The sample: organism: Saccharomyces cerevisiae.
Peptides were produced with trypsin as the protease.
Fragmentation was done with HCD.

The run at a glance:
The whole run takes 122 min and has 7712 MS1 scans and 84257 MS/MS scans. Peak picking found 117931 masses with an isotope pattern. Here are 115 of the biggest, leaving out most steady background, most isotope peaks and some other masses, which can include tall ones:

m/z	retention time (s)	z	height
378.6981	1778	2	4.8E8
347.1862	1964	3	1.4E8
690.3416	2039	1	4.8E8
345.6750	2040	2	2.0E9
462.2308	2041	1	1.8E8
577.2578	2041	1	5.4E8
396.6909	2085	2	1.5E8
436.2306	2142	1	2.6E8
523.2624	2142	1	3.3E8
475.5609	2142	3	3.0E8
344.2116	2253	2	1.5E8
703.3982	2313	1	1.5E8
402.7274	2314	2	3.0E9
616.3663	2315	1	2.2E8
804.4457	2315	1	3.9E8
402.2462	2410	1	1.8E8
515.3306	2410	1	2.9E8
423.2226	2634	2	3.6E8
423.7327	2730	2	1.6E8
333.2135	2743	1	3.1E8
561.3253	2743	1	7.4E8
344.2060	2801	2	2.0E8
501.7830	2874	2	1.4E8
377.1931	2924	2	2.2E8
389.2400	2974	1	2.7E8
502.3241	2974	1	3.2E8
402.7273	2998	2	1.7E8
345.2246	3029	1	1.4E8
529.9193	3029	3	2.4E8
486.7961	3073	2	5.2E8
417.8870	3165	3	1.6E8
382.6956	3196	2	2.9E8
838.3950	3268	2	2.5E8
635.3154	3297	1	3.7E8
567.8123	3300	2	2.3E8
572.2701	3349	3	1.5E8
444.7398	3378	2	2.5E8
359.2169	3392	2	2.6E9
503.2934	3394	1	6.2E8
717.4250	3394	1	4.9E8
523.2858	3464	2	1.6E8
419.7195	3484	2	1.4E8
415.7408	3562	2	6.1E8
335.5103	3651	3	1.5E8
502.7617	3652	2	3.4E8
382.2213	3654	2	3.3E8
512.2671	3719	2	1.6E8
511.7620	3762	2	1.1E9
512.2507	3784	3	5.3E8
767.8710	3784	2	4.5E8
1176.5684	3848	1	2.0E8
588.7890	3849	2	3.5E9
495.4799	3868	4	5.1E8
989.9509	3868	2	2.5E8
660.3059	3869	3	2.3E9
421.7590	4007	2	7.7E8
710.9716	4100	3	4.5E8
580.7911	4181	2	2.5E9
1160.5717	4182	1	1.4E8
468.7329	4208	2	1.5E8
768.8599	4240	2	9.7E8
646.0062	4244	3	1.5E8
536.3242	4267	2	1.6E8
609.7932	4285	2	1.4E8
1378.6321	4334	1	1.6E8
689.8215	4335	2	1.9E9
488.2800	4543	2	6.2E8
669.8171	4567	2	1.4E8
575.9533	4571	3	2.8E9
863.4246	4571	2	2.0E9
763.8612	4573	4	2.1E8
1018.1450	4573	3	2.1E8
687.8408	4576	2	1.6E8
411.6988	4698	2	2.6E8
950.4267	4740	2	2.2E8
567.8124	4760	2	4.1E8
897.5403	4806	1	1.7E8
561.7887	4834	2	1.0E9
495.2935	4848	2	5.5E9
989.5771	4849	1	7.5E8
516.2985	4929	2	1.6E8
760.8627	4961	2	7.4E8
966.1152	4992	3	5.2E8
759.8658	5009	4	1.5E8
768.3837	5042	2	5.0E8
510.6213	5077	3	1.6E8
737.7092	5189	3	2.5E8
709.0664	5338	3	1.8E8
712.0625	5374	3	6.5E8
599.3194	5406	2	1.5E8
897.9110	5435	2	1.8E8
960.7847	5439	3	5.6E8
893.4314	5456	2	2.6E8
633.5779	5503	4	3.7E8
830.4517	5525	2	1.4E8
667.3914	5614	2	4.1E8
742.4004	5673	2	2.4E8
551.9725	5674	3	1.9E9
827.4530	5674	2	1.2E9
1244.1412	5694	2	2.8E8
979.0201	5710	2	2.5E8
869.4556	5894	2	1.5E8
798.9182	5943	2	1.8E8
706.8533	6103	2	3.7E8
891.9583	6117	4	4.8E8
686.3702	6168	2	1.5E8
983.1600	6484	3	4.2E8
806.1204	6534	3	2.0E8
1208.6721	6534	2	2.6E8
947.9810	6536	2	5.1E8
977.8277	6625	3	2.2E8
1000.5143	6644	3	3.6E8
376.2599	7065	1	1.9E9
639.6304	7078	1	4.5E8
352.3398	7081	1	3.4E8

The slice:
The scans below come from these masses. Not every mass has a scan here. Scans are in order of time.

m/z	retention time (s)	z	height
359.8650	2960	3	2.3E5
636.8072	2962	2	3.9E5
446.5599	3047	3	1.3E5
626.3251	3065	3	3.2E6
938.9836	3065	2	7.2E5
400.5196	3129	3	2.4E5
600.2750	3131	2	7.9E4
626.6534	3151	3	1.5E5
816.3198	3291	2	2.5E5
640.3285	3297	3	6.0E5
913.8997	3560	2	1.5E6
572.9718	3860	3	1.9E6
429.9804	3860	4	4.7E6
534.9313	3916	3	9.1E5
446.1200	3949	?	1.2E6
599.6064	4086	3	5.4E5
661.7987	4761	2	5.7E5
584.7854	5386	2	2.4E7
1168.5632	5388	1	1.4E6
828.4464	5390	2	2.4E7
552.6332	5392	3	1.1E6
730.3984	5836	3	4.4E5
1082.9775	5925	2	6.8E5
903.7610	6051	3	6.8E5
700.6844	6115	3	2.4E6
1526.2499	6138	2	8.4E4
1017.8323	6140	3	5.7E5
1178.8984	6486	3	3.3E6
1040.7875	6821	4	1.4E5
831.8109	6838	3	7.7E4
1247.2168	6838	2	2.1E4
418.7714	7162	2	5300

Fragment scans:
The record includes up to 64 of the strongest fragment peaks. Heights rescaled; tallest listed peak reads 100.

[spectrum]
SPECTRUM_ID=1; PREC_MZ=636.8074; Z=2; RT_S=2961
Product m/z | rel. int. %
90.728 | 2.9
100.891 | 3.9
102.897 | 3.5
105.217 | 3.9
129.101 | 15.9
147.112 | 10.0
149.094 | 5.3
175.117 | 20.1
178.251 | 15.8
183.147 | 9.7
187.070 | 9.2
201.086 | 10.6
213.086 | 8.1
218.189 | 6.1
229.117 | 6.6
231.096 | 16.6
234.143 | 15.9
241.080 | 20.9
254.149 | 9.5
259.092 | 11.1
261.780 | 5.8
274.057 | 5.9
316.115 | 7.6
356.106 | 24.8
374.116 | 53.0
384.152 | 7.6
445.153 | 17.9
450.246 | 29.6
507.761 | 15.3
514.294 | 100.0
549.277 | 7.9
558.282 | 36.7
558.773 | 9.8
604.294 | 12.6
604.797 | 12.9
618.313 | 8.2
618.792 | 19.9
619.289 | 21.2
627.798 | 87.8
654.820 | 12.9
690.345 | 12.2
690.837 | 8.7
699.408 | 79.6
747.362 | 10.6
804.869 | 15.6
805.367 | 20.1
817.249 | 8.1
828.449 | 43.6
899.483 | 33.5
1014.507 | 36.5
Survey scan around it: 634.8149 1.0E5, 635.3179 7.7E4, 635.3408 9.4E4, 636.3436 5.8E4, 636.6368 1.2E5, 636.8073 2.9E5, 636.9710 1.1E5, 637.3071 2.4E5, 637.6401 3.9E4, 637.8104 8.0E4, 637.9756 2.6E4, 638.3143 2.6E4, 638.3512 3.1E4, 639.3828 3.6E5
Rank 1: (ac)-DTDAEGKPLER (prob. 85%)
Fragment annotation:
175.117 → y1
187.070 → internal DA
201.086 → internal AE
231.096 → a2
241.080 → b2-18
259.092 → b2
356.106 → b3-18
374.116 → b3
445.153 → b4
450.246 → y8^2+
507.761 → y9^2+
514.294 → y4
549.277 → y10-18^2+
558.282 → y10^2+
627.798 → precursor-18^2+
699.408 → y6
828.449 → y7
899.483 → y8
1014.507 → y9

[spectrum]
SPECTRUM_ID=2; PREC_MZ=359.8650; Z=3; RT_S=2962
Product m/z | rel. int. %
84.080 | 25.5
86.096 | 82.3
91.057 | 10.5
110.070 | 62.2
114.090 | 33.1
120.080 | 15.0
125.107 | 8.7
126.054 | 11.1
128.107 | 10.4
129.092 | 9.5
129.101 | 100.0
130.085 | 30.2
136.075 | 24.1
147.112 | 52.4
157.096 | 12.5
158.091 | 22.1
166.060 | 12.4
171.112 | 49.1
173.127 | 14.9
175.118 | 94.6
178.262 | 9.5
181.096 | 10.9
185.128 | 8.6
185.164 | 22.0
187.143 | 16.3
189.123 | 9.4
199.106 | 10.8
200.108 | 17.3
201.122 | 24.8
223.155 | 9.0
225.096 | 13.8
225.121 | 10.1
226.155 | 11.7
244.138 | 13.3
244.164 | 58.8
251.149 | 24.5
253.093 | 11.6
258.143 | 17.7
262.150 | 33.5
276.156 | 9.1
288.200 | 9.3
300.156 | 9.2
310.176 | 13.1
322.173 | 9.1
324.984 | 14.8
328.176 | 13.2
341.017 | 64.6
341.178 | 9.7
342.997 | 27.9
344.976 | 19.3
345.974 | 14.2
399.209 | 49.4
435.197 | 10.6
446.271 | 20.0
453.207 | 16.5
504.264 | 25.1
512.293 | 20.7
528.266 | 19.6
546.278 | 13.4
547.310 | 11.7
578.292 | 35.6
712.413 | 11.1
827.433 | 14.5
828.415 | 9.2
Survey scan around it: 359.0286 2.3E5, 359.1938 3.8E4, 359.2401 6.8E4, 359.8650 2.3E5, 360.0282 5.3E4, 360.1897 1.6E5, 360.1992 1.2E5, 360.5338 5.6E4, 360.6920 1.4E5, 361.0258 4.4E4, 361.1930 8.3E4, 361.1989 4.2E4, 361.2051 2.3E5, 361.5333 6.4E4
Rank 1: LHDSILHSR (prob. 99%)
Fragment annotation:
86.096 → imm L/I
110.070 → imm H
158.091 → y1-17
175.118 → y1
200.108 → y3^2+
223.155 → a2
244.138 → y2-18
251.149 → b2
262.150 → y2
399.209 → y3
435.197 → b4-18
453.207 → b4
512.293 → y4
712.413 → y6
827.433 → y7

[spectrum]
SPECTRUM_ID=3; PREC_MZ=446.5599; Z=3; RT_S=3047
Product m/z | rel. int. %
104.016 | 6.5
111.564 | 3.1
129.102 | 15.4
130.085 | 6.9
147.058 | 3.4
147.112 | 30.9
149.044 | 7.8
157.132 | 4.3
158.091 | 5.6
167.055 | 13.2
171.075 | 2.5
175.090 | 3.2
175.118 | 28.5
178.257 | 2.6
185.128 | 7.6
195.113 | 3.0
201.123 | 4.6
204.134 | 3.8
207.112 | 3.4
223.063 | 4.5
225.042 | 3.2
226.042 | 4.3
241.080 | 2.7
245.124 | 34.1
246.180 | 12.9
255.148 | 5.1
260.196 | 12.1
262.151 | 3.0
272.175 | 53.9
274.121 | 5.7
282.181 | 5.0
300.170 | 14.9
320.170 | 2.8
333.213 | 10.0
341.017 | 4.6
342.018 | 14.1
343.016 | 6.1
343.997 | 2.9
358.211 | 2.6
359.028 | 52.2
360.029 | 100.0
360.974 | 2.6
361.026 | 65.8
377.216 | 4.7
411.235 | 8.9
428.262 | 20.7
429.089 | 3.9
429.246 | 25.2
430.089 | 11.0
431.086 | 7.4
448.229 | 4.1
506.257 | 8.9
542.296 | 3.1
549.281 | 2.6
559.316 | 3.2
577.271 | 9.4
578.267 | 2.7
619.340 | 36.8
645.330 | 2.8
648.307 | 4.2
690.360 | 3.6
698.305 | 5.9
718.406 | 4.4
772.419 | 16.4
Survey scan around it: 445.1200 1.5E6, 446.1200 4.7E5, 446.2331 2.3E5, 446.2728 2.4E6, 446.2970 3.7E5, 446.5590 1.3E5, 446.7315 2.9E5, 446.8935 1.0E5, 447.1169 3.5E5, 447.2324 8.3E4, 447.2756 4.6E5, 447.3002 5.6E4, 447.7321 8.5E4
Rank 1: RYQEAMQQVGK (prob. 90%)
Fragment annotation:
129.102 → y1-18
130.085 → y1-17
147.112 → y1
204.134 → y2
320.170 → b2
448.229 → b3
542.296 → y5-17
559.316 → y5
577.271 → b4
648.307 → b5
690.360 → y6

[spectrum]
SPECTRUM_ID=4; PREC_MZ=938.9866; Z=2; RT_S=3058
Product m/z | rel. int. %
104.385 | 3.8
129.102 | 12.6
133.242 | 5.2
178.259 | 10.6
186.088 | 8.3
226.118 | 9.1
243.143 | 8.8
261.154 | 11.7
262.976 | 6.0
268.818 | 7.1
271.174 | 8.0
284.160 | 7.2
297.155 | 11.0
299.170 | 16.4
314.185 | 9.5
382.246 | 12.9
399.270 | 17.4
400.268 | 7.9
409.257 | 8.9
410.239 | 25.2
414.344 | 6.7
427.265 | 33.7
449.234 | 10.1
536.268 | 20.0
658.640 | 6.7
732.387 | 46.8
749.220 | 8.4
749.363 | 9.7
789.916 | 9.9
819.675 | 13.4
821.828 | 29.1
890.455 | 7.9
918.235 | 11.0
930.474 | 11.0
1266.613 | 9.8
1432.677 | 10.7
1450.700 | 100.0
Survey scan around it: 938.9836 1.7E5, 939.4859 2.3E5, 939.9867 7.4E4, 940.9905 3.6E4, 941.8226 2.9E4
Rank 1: KNALPSSTSTSAPVSSTNK (prob. 99%)
Fragment annotation:
129.102 → y1-18
186.088 → internal NA
226.118 → b2-17
243.143 → b2
261.154 → y2
284.160 → internal PVS
297.155 → b3-17
299.170 → internal NAL
314.185 → b3
399.270 → a4
409.257 → b4-18
410.239 → b4-17
427.265 → b4
449.234 → y4
536.268 → y5
732.387 → y7
890.455 → y9
930.474 → precursor-17^2+
1266.613 → y13
1432.677 → y15-18
1450.700 → y15

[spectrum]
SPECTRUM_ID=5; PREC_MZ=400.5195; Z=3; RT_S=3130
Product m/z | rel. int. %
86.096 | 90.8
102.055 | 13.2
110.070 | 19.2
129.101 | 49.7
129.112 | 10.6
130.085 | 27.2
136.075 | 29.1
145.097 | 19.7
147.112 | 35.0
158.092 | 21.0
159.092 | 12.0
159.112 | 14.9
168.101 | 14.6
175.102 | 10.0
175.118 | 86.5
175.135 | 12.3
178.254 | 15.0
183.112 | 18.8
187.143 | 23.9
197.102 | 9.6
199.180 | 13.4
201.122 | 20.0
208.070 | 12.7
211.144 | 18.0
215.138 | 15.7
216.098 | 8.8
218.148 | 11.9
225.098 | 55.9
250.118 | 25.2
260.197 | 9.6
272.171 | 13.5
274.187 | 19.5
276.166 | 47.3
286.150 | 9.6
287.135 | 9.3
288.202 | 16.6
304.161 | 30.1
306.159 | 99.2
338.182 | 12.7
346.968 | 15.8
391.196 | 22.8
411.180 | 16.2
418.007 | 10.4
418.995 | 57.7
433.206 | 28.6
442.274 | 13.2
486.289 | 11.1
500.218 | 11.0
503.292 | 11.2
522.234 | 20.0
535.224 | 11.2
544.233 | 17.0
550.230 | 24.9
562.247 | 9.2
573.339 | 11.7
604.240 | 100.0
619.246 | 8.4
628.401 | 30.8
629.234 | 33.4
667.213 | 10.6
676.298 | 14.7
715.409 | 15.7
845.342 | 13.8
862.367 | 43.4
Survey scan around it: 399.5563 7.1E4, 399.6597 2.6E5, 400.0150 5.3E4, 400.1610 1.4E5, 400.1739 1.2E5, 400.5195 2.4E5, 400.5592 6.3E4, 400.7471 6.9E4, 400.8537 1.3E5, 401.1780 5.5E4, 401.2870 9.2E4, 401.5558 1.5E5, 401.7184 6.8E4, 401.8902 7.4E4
Rank 1: LSHWNEEER (prob. 99%)
Fragment annotation:
86.096 → imm L/I
102.055 → imm E
110.070 → imm H
158.092 → y1-17
159.092 → imm W
175.118 → y1
183.112 → b2-18
201.122 → b2
286.150 → y2-18
287.135 → y2-17
304.161 → y2
338.182 → b3
411.180 → internal SHW
433.206 → y3
500.218 → y7^2+
535.224 → y8-17^2+
544.233 → y4-18
562.247 → y4
676.298 → y5
845.342 → y6-17
862.367 → y6

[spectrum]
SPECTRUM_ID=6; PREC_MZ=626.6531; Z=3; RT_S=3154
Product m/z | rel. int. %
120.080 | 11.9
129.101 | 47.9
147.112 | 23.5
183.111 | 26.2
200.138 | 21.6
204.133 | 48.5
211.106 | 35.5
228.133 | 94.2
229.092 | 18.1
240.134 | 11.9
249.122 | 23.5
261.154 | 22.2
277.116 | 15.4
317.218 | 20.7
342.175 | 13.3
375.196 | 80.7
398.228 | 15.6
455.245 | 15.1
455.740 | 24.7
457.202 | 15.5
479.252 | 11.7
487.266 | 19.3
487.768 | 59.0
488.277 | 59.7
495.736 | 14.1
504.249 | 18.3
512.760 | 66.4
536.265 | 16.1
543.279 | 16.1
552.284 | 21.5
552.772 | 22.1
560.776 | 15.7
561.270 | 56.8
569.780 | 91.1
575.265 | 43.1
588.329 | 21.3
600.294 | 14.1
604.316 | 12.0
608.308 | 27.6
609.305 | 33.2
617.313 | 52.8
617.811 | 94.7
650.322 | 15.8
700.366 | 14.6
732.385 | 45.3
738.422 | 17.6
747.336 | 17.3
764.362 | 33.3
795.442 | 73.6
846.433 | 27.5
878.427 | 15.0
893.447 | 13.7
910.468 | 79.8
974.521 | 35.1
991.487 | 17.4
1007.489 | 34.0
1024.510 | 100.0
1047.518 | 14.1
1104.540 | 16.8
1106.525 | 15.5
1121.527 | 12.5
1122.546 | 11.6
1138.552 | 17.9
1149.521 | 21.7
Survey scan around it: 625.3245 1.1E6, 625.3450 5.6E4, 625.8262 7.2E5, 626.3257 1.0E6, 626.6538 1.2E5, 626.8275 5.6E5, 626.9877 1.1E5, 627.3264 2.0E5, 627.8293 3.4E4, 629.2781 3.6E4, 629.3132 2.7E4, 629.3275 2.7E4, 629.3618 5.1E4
Against scan 4, the neutral mass is about 0.98 Da heavier. Recurring here: that scan's y2, y5 and y7.
Rank 1: KN(deam)ALPSSTSTSAPVSSTNK (prob. 70%)
Fragment annotation:
129.101 → y1-18
147.112 → y1
261.154 → y2
536.265 → y5
732.385 → y7

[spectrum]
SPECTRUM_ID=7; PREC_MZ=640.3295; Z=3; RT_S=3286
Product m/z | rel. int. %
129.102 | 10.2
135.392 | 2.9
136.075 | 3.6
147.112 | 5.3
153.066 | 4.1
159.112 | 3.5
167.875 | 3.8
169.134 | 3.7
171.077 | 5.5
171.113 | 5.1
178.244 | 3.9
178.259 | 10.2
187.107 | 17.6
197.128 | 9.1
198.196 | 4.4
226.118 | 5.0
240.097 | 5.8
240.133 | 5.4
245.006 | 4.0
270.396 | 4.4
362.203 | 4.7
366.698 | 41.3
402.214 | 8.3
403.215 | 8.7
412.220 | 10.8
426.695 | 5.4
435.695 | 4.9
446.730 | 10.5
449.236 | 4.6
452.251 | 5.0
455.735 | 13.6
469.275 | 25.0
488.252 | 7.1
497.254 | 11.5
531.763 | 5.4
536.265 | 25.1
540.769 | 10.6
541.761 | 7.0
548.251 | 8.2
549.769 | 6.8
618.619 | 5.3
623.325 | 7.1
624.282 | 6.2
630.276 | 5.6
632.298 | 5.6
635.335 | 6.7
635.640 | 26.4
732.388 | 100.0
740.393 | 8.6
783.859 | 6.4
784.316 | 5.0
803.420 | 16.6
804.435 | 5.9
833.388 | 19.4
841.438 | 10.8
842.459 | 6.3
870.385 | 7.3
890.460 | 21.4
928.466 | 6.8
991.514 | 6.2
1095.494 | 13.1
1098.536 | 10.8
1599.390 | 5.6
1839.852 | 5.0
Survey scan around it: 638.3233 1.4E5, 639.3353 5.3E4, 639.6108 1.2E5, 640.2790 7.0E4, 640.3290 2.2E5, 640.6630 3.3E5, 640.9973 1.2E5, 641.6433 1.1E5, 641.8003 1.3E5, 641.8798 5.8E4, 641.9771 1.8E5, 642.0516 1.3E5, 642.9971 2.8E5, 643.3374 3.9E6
Relative to scan 4, the neutral mass is about 42.01 Da heavier. The peaks in common include scan 4's y4, y5, y7 and y9. Moved by the same mass: that scan's b4 to 469.275.
Rank 1: (ac)-KNALPSSTSTSAPVSSTNK (prob. 70%)
Fragment annotation:
129.102 → y1-18
147.112 → y1
159.112 → internal VS-28
169.134 → internal PV-28
171.113 → b1
187.107 → internal VS
197.128 → internal PV
362.203 → y3
366.698 → y7^2+
402.214 → y8^2+
412.220 → b8-18^2+
449.236 → y4
452.251 → b4-17
455.735 → b9-18^2+
469.275 → b4
536.265 → y5
549.769 → b11-18^2+
635.335 → y6
732.388 → y7
740.393 → b7
803.420 → y8
841.438 → b8
890.460 → y9
928.466 → b9
991.514 → y10
1098.536 → b11-18

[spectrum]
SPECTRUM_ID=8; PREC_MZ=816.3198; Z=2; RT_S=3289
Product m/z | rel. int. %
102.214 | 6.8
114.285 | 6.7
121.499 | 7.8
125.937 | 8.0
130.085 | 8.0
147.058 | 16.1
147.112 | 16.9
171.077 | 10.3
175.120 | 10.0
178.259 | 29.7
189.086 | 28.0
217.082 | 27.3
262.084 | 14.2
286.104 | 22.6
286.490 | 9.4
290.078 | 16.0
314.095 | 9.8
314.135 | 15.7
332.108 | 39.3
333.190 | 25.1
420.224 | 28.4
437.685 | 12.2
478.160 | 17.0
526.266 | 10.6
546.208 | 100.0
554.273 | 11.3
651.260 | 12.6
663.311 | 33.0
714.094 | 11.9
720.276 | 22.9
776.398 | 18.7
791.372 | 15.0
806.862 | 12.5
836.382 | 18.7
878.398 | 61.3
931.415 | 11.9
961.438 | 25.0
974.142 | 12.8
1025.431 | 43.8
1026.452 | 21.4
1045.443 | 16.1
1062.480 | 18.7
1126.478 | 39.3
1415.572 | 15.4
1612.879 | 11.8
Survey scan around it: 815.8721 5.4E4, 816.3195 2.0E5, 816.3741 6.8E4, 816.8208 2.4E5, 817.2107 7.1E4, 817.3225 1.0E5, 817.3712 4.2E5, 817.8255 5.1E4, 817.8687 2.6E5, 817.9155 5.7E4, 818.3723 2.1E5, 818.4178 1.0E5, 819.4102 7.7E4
Rank 1: SEDC[+71.0371]TM[+15.9949]SQNESWK (prob. 90%)
Fragment annotation:
130.085 → y1-17
147.112 → y1
189.086 → a2
217.082 → b2
262.084 → internal DC[+71.0371]-28
290.078 → internal DC[+71.0371]
314.095 → b3-18
332.108 → b3
333.190 → y2
420.224 → y3
663.311 → y5
791.372 → y6
878.398 → y7
961.438 → y8-64
1025.431 → y8
1062.480 → y9-64
1126.478 → y9
1415.572 → y11

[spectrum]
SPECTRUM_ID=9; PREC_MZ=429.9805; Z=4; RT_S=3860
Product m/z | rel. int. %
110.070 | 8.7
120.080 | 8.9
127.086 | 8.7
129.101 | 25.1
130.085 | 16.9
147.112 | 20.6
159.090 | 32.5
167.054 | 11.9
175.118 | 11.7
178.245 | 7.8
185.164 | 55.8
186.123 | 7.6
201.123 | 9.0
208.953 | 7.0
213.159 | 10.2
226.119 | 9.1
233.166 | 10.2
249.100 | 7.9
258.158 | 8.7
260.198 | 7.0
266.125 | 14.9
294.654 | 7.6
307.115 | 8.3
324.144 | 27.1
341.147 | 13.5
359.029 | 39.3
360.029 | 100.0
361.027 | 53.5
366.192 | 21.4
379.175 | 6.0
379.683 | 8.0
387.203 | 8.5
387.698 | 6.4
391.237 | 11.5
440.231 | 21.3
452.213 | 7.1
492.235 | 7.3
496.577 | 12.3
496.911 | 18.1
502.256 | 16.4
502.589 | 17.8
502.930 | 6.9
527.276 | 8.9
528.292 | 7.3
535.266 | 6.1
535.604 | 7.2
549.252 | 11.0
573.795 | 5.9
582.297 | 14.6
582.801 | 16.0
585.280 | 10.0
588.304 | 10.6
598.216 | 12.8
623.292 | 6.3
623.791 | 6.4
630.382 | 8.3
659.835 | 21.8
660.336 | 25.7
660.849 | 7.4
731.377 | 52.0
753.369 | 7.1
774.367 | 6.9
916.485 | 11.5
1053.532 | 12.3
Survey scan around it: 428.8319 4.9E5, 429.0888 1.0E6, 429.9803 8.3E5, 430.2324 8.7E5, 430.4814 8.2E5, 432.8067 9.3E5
Rank 1: LVWHQHGKPQDMLK (prob. 99%)
Fragment annotation:
110.070 → imm H
129.101 → y1-18
130.085 → y1-17
147.112 → y1
159.090 → imm W
185.164 → a2
213.159 → b2
260.198 → y2
341.147 → internal PQD
366.192 → y6^2+
391.237 → y3
440.231 → y11^3+
502.256 → y12^3+
502.589 → y12^3+ isotope
527.276 → y9^2+
582.297 → y10-18^2+
582.801 → y10-17^2+
659.835 → y11^2+
660.336 → y11^2+ isotope
731.377 → y6
916.485 → y8
1053.532 → y9

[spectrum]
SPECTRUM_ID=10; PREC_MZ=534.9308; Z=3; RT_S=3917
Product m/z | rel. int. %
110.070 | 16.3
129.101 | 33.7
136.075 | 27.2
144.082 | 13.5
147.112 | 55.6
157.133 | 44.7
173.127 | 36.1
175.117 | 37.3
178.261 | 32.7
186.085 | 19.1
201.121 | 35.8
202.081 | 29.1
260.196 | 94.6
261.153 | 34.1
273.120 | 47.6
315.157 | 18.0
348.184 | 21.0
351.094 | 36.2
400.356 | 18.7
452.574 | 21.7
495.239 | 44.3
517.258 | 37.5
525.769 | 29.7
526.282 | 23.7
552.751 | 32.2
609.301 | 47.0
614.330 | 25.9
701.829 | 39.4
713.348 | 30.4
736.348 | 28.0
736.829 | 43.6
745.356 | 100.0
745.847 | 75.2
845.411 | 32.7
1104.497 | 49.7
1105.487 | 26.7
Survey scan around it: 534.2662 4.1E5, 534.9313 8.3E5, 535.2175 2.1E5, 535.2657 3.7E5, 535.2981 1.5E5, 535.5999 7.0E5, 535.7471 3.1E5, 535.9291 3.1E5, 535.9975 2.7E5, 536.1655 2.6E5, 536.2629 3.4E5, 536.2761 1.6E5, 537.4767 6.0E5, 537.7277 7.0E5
Rank 1: ISNALDGSHSVM(ox)DLK (prob. 99%)
Fragment annotation:
110.070 → imm H
129.101 → y1-18
147.112 → y1
173.127 → a2
186.085 → internal NA
201.121 → b2
202.081 → internal SN
260.196 → y2
273.120 → internal SNA
495.239 → y9^2+
552.751 → y10^2+
609.301 → y11^2+
701.829 → y13^2+
713.348 → y14-64^2+
736.348 → y14-18^2+
736.829 → y14-17^2+
745.356 → y14^2+
845.411 → y7
1104.497 → y10

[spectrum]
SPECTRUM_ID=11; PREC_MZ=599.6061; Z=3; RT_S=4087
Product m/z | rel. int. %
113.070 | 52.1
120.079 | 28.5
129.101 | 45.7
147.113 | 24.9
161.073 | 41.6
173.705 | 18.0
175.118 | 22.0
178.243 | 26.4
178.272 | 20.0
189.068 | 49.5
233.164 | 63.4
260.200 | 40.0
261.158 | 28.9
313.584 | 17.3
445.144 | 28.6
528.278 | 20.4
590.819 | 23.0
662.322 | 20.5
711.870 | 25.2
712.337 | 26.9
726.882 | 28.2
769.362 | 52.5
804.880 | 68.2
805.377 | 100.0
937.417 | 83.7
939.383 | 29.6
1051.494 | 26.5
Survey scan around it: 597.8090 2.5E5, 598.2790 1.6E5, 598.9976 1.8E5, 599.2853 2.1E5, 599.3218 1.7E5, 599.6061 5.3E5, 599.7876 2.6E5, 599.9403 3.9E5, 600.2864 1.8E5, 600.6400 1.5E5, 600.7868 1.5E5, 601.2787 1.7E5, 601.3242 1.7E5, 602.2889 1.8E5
Rank 1: GMADEEIDKTTC[+71.0371]GDLK (prob. 90%)
Fragment annotation:
129.101 → y1-18
147.113 → y1
161.073 → a2
189.068 → b2
260.200 → y2
769.362 → y13^2+
804.880 → y14^2+
805.377 → y14^2+ isotope
1051.494 → y9

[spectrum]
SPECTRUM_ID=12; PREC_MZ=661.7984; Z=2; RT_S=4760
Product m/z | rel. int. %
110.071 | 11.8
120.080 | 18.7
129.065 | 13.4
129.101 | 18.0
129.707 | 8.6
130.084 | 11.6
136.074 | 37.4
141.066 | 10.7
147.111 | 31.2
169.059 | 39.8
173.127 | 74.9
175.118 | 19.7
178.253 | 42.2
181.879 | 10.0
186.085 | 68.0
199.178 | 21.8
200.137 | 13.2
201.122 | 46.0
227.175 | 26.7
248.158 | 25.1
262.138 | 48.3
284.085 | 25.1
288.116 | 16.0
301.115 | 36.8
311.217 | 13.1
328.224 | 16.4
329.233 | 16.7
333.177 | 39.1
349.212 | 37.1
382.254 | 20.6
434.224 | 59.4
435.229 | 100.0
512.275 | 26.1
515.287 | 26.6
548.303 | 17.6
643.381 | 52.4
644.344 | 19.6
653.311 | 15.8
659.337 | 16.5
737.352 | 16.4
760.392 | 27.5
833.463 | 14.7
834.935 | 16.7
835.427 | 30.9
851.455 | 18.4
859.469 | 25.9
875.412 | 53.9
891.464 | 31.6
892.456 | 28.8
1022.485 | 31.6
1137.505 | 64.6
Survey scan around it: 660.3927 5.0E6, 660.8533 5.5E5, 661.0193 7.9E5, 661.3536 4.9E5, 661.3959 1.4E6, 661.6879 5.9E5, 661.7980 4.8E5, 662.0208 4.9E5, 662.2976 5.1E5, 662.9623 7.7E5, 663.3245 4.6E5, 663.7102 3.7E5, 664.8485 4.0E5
Rank 1: GQDFDTFYTTK (prob. 99%)
Fragment annotation:
120.080 → imm F
129.101 → y1-18
130.084 → y1-17
136.074 → imm Y
147.111 → y1
169.059 → b2-17
186.085 → b2
248.158 → y2
284.085 → b3-17
301.115 → b3
349.212 → y3
512.275 → y4
659.337 → y5
760.392 → y6
875.412 → y7
1022.485 → y8
1137.505 → y9

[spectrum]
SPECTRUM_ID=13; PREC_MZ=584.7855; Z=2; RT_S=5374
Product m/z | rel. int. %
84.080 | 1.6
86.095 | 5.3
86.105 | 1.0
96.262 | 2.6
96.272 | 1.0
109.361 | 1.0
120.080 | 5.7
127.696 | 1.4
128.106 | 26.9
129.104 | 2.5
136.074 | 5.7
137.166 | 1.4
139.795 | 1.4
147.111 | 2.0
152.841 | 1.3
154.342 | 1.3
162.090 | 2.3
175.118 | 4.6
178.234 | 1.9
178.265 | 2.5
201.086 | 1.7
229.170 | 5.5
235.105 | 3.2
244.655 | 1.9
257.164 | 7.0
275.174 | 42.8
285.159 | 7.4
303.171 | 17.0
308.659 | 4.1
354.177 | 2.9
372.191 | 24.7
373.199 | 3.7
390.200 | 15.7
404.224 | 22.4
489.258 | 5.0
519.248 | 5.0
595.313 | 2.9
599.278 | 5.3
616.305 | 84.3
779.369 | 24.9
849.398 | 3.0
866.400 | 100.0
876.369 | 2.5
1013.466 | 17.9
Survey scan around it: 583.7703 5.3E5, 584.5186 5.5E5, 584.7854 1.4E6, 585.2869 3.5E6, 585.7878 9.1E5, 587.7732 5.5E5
Rank 1: (ac)-LFSYPDTQR (prob. 90%)
Fragment annotation:
86.095 → imm L/I
120.080 → imm F
128.106 → a1
136.074 → imm Y
175.118 → y1
235.105 → internal FS
275.174 → a2
285.159 → b2-18
303.171 → b2
308.659 → y5^2+
372.191 → b3-18
390.200 → b3
404.224 → y3
519.248 → y4
599.278 → y5-17
616.305 → y5
779.369 → y6
866.400 → b7
1013.466 → y8

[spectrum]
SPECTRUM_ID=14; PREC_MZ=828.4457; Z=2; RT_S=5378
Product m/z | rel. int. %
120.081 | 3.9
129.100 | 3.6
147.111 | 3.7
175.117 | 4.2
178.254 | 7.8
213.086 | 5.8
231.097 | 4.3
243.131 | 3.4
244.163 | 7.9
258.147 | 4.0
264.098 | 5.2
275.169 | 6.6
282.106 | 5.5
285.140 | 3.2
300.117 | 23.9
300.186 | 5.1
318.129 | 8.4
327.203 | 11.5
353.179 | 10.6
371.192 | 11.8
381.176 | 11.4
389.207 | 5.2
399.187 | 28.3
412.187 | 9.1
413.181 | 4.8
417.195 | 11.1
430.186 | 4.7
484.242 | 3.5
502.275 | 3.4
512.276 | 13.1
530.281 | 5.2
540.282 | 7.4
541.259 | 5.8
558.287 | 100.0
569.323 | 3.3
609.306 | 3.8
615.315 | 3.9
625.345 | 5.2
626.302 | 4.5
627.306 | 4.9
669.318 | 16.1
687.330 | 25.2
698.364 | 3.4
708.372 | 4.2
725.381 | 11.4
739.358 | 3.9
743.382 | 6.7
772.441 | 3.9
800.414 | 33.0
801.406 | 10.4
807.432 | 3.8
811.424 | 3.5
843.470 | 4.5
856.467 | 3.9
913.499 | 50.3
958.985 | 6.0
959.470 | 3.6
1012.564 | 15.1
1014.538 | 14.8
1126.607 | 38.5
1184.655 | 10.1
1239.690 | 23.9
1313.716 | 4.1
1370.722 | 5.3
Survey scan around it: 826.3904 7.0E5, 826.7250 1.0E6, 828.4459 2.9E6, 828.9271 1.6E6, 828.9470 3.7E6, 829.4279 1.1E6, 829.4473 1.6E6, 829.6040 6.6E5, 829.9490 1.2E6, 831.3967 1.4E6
Rank 1: ETSVINVIIEPGEQK (prob. 99%)
Fragment annotation:
129.100 → y1-18
147.111 → y1
213.086 → b2-18
231.097 → b2
243.131 → internal IE
258.147 → y2-17
275.169 → y2
300.117 → b3-18
318.129 → b3
327.203 → internal VIN
399.187 → b4-18
417.195 → b4
512.276 → b5-18
530.281 → b5
540.282 → y5-18
541.259 → y5-17
558.287 → y5
669.318 → y6-18
687.330 → y6
725.381 → b7-18
743.382 → b7
800.414 → y7
856.467 → b8
913.499 → y8
1012.564 → y9
1126.607 → y10
1239.690 → y11

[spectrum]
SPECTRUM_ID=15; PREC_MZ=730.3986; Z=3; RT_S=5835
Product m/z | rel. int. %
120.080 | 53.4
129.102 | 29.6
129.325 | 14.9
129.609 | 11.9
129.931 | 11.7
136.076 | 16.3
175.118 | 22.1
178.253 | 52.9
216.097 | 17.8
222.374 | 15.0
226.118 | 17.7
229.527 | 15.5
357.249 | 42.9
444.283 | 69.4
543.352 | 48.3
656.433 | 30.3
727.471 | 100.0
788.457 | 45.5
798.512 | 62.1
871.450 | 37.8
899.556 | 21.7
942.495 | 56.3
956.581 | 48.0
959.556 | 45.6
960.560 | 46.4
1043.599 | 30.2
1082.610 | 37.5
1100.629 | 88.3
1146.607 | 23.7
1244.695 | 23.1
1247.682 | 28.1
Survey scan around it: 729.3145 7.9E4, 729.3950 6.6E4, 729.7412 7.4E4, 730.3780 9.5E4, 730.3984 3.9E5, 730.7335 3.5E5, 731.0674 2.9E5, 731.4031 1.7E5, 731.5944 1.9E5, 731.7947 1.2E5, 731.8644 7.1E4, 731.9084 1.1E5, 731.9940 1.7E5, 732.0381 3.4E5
Rank 1: SKNGELLEAFGSGTAAIVSPIK (prob. 99%)
Fragment annotation:
120.080 → imm F
129.102 → y1-18
357.249 → y3
444.283 → y4
543.352 → y5
656.433 → y6
727.471 → y7
798.512 → y8
871.450 → b8
899.556 → y9
942.495 → b9
956.581 → y10
1043.599 → y11
1082.610 → y12-18
1100.629 → y12
1247.682 → y13

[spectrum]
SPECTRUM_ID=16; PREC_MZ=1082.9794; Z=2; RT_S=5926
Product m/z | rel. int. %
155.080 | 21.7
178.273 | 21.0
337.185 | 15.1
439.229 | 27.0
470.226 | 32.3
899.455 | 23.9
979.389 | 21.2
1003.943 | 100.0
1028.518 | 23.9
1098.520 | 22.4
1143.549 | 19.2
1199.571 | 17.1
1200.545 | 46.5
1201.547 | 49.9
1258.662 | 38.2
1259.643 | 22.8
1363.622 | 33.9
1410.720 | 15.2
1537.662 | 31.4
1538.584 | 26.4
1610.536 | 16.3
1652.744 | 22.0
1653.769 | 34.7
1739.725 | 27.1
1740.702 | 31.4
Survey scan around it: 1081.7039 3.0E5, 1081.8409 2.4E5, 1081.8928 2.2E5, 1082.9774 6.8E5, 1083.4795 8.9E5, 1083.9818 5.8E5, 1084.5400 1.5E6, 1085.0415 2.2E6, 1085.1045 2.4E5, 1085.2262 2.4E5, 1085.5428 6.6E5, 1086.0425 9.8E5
Rank 1: SAPGLSDC[+71.0371]YGDEFEALYTR (prob. 90%)
Fragment annotation:
155.080 → internal PG
439.229 → y3
470.226 → internal PGLSD
899.455 → y7
1003.943 → y17^2+
1028.518 → y8
1143.549 → y9
1200.545 → y10
1201.547 → y10 isotope
1363.622 → y11
1537.662 → y12
1739.725 → y14

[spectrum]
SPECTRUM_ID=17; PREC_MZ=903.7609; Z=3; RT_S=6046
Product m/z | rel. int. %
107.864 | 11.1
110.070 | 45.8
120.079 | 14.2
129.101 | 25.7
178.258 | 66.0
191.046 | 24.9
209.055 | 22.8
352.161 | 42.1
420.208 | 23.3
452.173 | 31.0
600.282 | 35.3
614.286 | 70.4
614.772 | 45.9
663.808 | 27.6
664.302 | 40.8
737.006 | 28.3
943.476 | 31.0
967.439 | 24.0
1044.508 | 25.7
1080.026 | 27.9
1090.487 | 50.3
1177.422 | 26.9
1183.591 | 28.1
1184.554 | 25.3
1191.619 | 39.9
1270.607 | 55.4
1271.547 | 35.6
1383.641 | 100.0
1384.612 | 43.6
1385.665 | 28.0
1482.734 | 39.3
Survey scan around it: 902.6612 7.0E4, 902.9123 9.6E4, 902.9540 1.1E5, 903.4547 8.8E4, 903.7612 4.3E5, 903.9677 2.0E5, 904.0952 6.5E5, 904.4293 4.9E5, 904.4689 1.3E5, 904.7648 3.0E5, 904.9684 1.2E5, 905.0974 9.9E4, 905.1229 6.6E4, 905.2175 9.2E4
Rank 1: EGKDTYVQFHVLSDTGFETLTGDK + a sodium ion in place of a proton (+21.982 Da) (site open) (prob. 40%)
Fragment annotation:
110.070 → imm H
120.079 → imm F
129.101 → y1-18
191.046 → b2-18
209.055 → b2
420.208 → y4
452.173 → b4
663.808 → b11^2+
1090.487 → b9
1270.607 → y23-18^2+
1383.641 → y13
1482.734 → y14

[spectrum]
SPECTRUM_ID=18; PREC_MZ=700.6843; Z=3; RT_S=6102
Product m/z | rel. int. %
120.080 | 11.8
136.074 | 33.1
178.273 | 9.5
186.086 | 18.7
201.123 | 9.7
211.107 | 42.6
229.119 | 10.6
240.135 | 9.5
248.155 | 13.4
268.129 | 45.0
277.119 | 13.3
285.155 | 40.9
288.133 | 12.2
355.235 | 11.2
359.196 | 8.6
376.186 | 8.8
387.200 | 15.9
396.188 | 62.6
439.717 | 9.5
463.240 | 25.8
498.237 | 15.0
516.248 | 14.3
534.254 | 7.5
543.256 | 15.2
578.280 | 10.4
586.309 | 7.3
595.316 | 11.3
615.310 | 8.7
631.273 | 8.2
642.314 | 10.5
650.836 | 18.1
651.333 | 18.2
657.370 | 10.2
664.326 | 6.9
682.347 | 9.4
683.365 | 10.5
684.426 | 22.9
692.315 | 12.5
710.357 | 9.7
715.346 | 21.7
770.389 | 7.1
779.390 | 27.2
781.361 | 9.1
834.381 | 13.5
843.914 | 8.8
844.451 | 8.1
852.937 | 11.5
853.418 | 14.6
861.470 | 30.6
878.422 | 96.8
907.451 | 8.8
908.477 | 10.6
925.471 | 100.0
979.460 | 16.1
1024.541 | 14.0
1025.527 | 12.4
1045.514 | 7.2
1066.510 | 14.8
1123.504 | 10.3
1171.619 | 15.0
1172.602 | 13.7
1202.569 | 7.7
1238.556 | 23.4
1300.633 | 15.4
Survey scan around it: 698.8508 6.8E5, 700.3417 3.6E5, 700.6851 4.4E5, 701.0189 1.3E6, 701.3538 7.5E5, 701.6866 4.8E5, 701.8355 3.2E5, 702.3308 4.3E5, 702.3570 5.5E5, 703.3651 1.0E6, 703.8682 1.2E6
Rank 1: IN(-nh3)GQFGTVEFVPIHFM(ox)HK (prob. 70%)
Fragment annotation:
120.080 → imm F
186.086 → internal GQ
201.123 → internal TV
211.107 → b2
229.119 → internal VE
240.135 → a3
268.129 → b3
277.119 → internal EF
376.186 → internal VEF
396.188 → b4
463.240 → y7^2+
543.256 → b5
578.280 → y4
586.309 → y9^2+
642.314 → y10-17^2+
650.836 → y10^2+
651.333 → y5-64
715.346 → y5
770.389 → y13-18^2+
779.390 → y13^2+
843.914 → y14-18^2+
852.937 → y14^2+
861.470 → y7-64
925.471 → y7
1024.541 → y8
1171.619 → y9
1300.633 → y10

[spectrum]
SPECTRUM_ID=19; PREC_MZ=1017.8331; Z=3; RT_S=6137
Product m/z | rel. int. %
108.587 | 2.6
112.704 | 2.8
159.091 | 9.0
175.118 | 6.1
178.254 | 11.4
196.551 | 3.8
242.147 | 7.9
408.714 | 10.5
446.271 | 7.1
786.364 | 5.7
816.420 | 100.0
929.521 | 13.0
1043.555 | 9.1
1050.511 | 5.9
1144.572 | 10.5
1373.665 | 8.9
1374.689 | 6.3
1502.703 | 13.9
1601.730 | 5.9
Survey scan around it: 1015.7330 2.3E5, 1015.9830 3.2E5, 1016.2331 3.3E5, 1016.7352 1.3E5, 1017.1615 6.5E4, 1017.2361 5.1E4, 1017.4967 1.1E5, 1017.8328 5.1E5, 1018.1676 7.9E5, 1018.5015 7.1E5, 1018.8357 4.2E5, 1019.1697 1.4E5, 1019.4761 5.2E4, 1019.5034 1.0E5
Rank 1: IQQSQFFAVGGTWVENDTNIPSGESLAR (prob. 90%)
Fragment annotation:
159.091 → imm W
175.118 → y1
242.147 → b2
408.714 → y8^2+
446.271 → y4
816.420 → y8
1043.555 → y10
1373.665 → y13
1502.703 → y14

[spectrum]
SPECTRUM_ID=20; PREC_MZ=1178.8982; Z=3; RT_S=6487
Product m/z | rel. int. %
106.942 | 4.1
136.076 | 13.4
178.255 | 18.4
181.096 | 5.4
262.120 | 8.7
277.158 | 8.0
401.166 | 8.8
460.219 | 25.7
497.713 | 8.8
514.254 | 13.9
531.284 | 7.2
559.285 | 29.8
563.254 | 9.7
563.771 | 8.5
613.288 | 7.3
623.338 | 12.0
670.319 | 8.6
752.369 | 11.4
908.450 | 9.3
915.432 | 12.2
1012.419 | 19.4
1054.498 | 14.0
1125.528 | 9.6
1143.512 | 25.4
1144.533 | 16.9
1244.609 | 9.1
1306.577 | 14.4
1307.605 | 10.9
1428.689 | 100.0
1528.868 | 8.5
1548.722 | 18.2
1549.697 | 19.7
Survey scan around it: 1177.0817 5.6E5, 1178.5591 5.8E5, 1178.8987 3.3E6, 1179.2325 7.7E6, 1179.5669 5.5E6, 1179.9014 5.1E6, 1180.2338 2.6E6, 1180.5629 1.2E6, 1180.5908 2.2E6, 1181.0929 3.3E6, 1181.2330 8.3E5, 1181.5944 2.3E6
Rank 1: VPQN(deam)GSGNSTSIYLEPTFNVPSSELYETFLDK (prob. 70%); else VPQNGSGN(deam)STSIYLEPTFNVPSSELYETFLDK (prob. 15%)
The fragments leave the site open.
Fragment annotation for the leading candidate:
136.076 → imm Y
401.166 → internal PSSE
460.219 → internal PTFN
559.285 → internal PTFNV
623.338 → y5
752.369 → y6
915.432 → y7
1012.419 → b11-18
1125.528 → b12-18
1143.512 → b12
1244.609 → y10
1306.577 → b13
1428.689 → y12
1548.722 → b15

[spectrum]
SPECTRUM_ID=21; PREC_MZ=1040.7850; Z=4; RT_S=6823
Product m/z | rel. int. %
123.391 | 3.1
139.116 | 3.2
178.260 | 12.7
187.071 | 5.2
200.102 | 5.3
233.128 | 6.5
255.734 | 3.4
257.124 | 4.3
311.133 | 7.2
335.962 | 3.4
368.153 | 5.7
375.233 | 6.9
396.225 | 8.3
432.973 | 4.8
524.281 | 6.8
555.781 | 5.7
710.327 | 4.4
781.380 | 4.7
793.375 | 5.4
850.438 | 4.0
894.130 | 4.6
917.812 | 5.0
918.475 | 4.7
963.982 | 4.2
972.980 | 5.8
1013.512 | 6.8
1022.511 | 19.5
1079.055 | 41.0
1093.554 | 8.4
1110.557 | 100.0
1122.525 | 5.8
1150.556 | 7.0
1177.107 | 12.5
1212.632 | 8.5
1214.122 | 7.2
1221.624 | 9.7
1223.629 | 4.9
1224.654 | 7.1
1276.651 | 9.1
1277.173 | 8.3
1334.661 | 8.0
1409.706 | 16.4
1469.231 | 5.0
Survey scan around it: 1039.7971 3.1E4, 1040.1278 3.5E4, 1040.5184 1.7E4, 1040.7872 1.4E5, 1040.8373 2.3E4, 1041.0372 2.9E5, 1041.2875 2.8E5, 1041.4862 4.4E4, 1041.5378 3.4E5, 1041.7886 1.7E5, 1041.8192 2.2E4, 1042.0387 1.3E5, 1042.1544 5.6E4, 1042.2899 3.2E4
Rank 1: KYGSEDILSELVSEAVSHVLPVAQQAGEIPYFNVDSIR (prob. 90%)
Fragment annotation:
187.071 → internal GE
200.102 → internal AQ
257.124 → internal QQ
375.233 → y3
396.225 → internal PVAQ
524.281 → internal PVAQQ
555.781 → y9^2+
793.375 → b7
850.438 → y7
894.130 → b25^3+
917.812 → b26^3+
963.982 → b18-18^2+
972.980 → b18^2+
1013.512 → y8
1022.511 → b19^2+
1079.055 → b20^2+
1110.557 → y9
1122.525 → b10
1177.107 → b22^2+
1212.632 → b23^2+
1223.629 → y10
1276.651 → b24^2+
1334.661 → b12
1409.706 → y12
1469.231 → b28^2+

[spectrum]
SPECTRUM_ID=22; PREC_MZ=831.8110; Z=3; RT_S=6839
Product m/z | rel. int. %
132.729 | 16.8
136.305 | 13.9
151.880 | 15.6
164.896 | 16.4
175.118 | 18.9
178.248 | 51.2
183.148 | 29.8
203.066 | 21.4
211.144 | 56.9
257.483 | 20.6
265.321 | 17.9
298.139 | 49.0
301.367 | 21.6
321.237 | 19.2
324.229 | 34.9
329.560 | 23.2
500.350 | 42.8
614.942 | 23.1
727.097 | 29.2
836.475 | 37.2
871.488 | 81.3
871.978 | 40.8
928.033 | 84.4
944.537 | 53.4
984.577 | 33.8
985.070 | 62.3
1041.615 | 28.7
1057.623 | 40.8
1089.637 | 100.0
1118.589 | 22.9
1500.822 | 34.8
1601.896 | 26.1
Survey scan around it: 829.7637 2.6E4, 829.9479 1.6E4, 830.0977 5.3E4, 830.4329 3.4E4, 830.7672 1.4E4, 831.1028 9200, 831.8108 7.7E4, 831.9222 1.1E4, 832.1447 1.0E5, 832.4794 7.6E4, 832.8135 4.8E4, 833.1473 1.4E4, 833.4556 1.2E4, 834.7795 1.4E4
Rank 1: DSLPLLLAAVEEGKLTIDDIVLR (prob. 90%)
Fragment annotation:
175.118 → y1
183.148 → internal LP-28
203.066 → b2
211.144 → internal LP
298.139 → b3-18
324.229 → internal LPL
500.350 → y4
871.488 → y16^2+
928.033 → y17^2+
944.537 → y8
984.577 → y18^2+
985.070 → y18^2+ isotope
1057.623 → y9
1089.637 → y20^2+
1500.822 → y13

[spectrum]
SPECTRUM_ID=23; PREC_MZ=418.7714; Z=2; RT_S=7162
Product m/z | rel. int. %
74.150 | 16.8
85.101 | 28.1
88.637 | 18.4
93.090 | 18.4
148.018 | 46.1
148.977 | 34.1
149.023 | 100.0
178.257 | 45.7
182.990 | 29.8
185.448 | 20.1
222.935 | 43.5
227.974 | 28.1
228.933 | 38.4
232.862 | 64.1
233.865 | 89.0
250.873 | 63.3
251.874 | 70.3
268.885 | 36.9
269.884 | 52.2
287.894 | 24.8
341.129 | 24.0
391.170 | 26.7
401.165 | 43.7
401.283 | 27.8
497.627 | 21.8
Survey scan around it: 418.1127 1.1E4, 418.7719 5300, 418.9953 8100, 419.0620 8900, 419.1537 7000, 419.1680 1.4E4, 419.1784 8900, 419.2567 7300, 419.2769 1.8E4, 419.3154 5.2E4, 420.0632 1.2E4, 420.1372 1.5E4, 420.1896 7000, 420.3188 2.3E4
Rank 1: no reliable match

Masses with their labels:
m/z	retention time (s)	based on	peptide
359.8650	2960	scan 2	LHDSILHSR
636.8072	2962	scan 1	(ac)-DTDAEGKPLER
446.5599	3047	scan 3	RYQEAMQQVGK
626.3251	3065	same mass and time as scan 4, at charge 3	KNALPSSTSTSAPVSSTNK
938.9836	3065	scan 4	KNALPSSTSTSAPVSSTNK
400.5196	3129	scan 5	LSHWNEEER
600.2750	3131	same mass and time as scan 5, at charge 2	LSHWNEEER
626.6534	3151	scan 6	KN(deam)ALPSSTSTSAPVSSTNK (uncertain)
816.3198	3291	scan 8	SEDC[+71.0371]TM[+15.9949]SQNESWK
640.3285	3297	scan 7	(ac)-KNALPSSTSTSAPVSSTNK (uncertain)
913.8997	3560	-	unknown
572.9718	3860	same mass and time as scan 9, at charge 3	LVWHQHGKPQDMLK
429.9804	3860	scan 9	LVWHQHGKPQDMLK
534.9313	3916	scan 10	ISNALDGSHSVM(ox)DLK
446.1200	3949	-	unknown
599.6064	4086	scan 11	GMADEEIDKTTC[+71.0371]GDLK
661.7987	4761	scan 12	GQDFDTFYTTK
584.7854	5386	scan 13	(ac)-LFSYPDTQR
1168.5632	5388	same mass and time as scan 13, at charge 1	(ac)-LFSYPDTQR
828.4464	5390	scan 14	ETSVINVIIEPGEQK
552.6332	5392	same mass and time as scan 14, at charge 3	ETSVINVIIEPGEQK
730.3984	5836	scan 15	SKNGELLEAFGSGTAAIVSPIK
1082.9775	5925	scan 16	SAPGLSDC[+71.0371]YGDEFEALYTR
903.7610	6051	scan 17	EGKDTYVQFHVLSDTGFETLTGDK, carrying a sodium ion in place of a proton (+21.982 Da) at an undetermined site (only a guess)
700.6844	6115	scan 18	IN(-nh3)GQFGTVEFVPIHFM(ox)HK (uncertain)
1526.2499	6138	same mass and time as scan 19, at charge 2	IQQSQFFAVGGTWVENDTNIPSGESLAR
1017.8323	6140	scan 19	IQQSQFFAVGGTWVENDTNIPSGESLAR
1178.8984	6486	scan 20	VPQN(deam)GSGNSTSIYLEPTFNVPSSELYETFLDK (site uncertain)
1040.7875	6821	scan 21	KYGSEDILSELVSEAVSHVLPVAQQAGEIPYFNVDSIR
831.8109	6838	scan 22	DSLPLLLAAVEEGKLTIDDIVLR
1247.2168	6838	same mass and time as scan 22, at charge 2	DSLPLLLAAVEEGKLTIDDIVLR
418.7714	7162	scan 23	unknown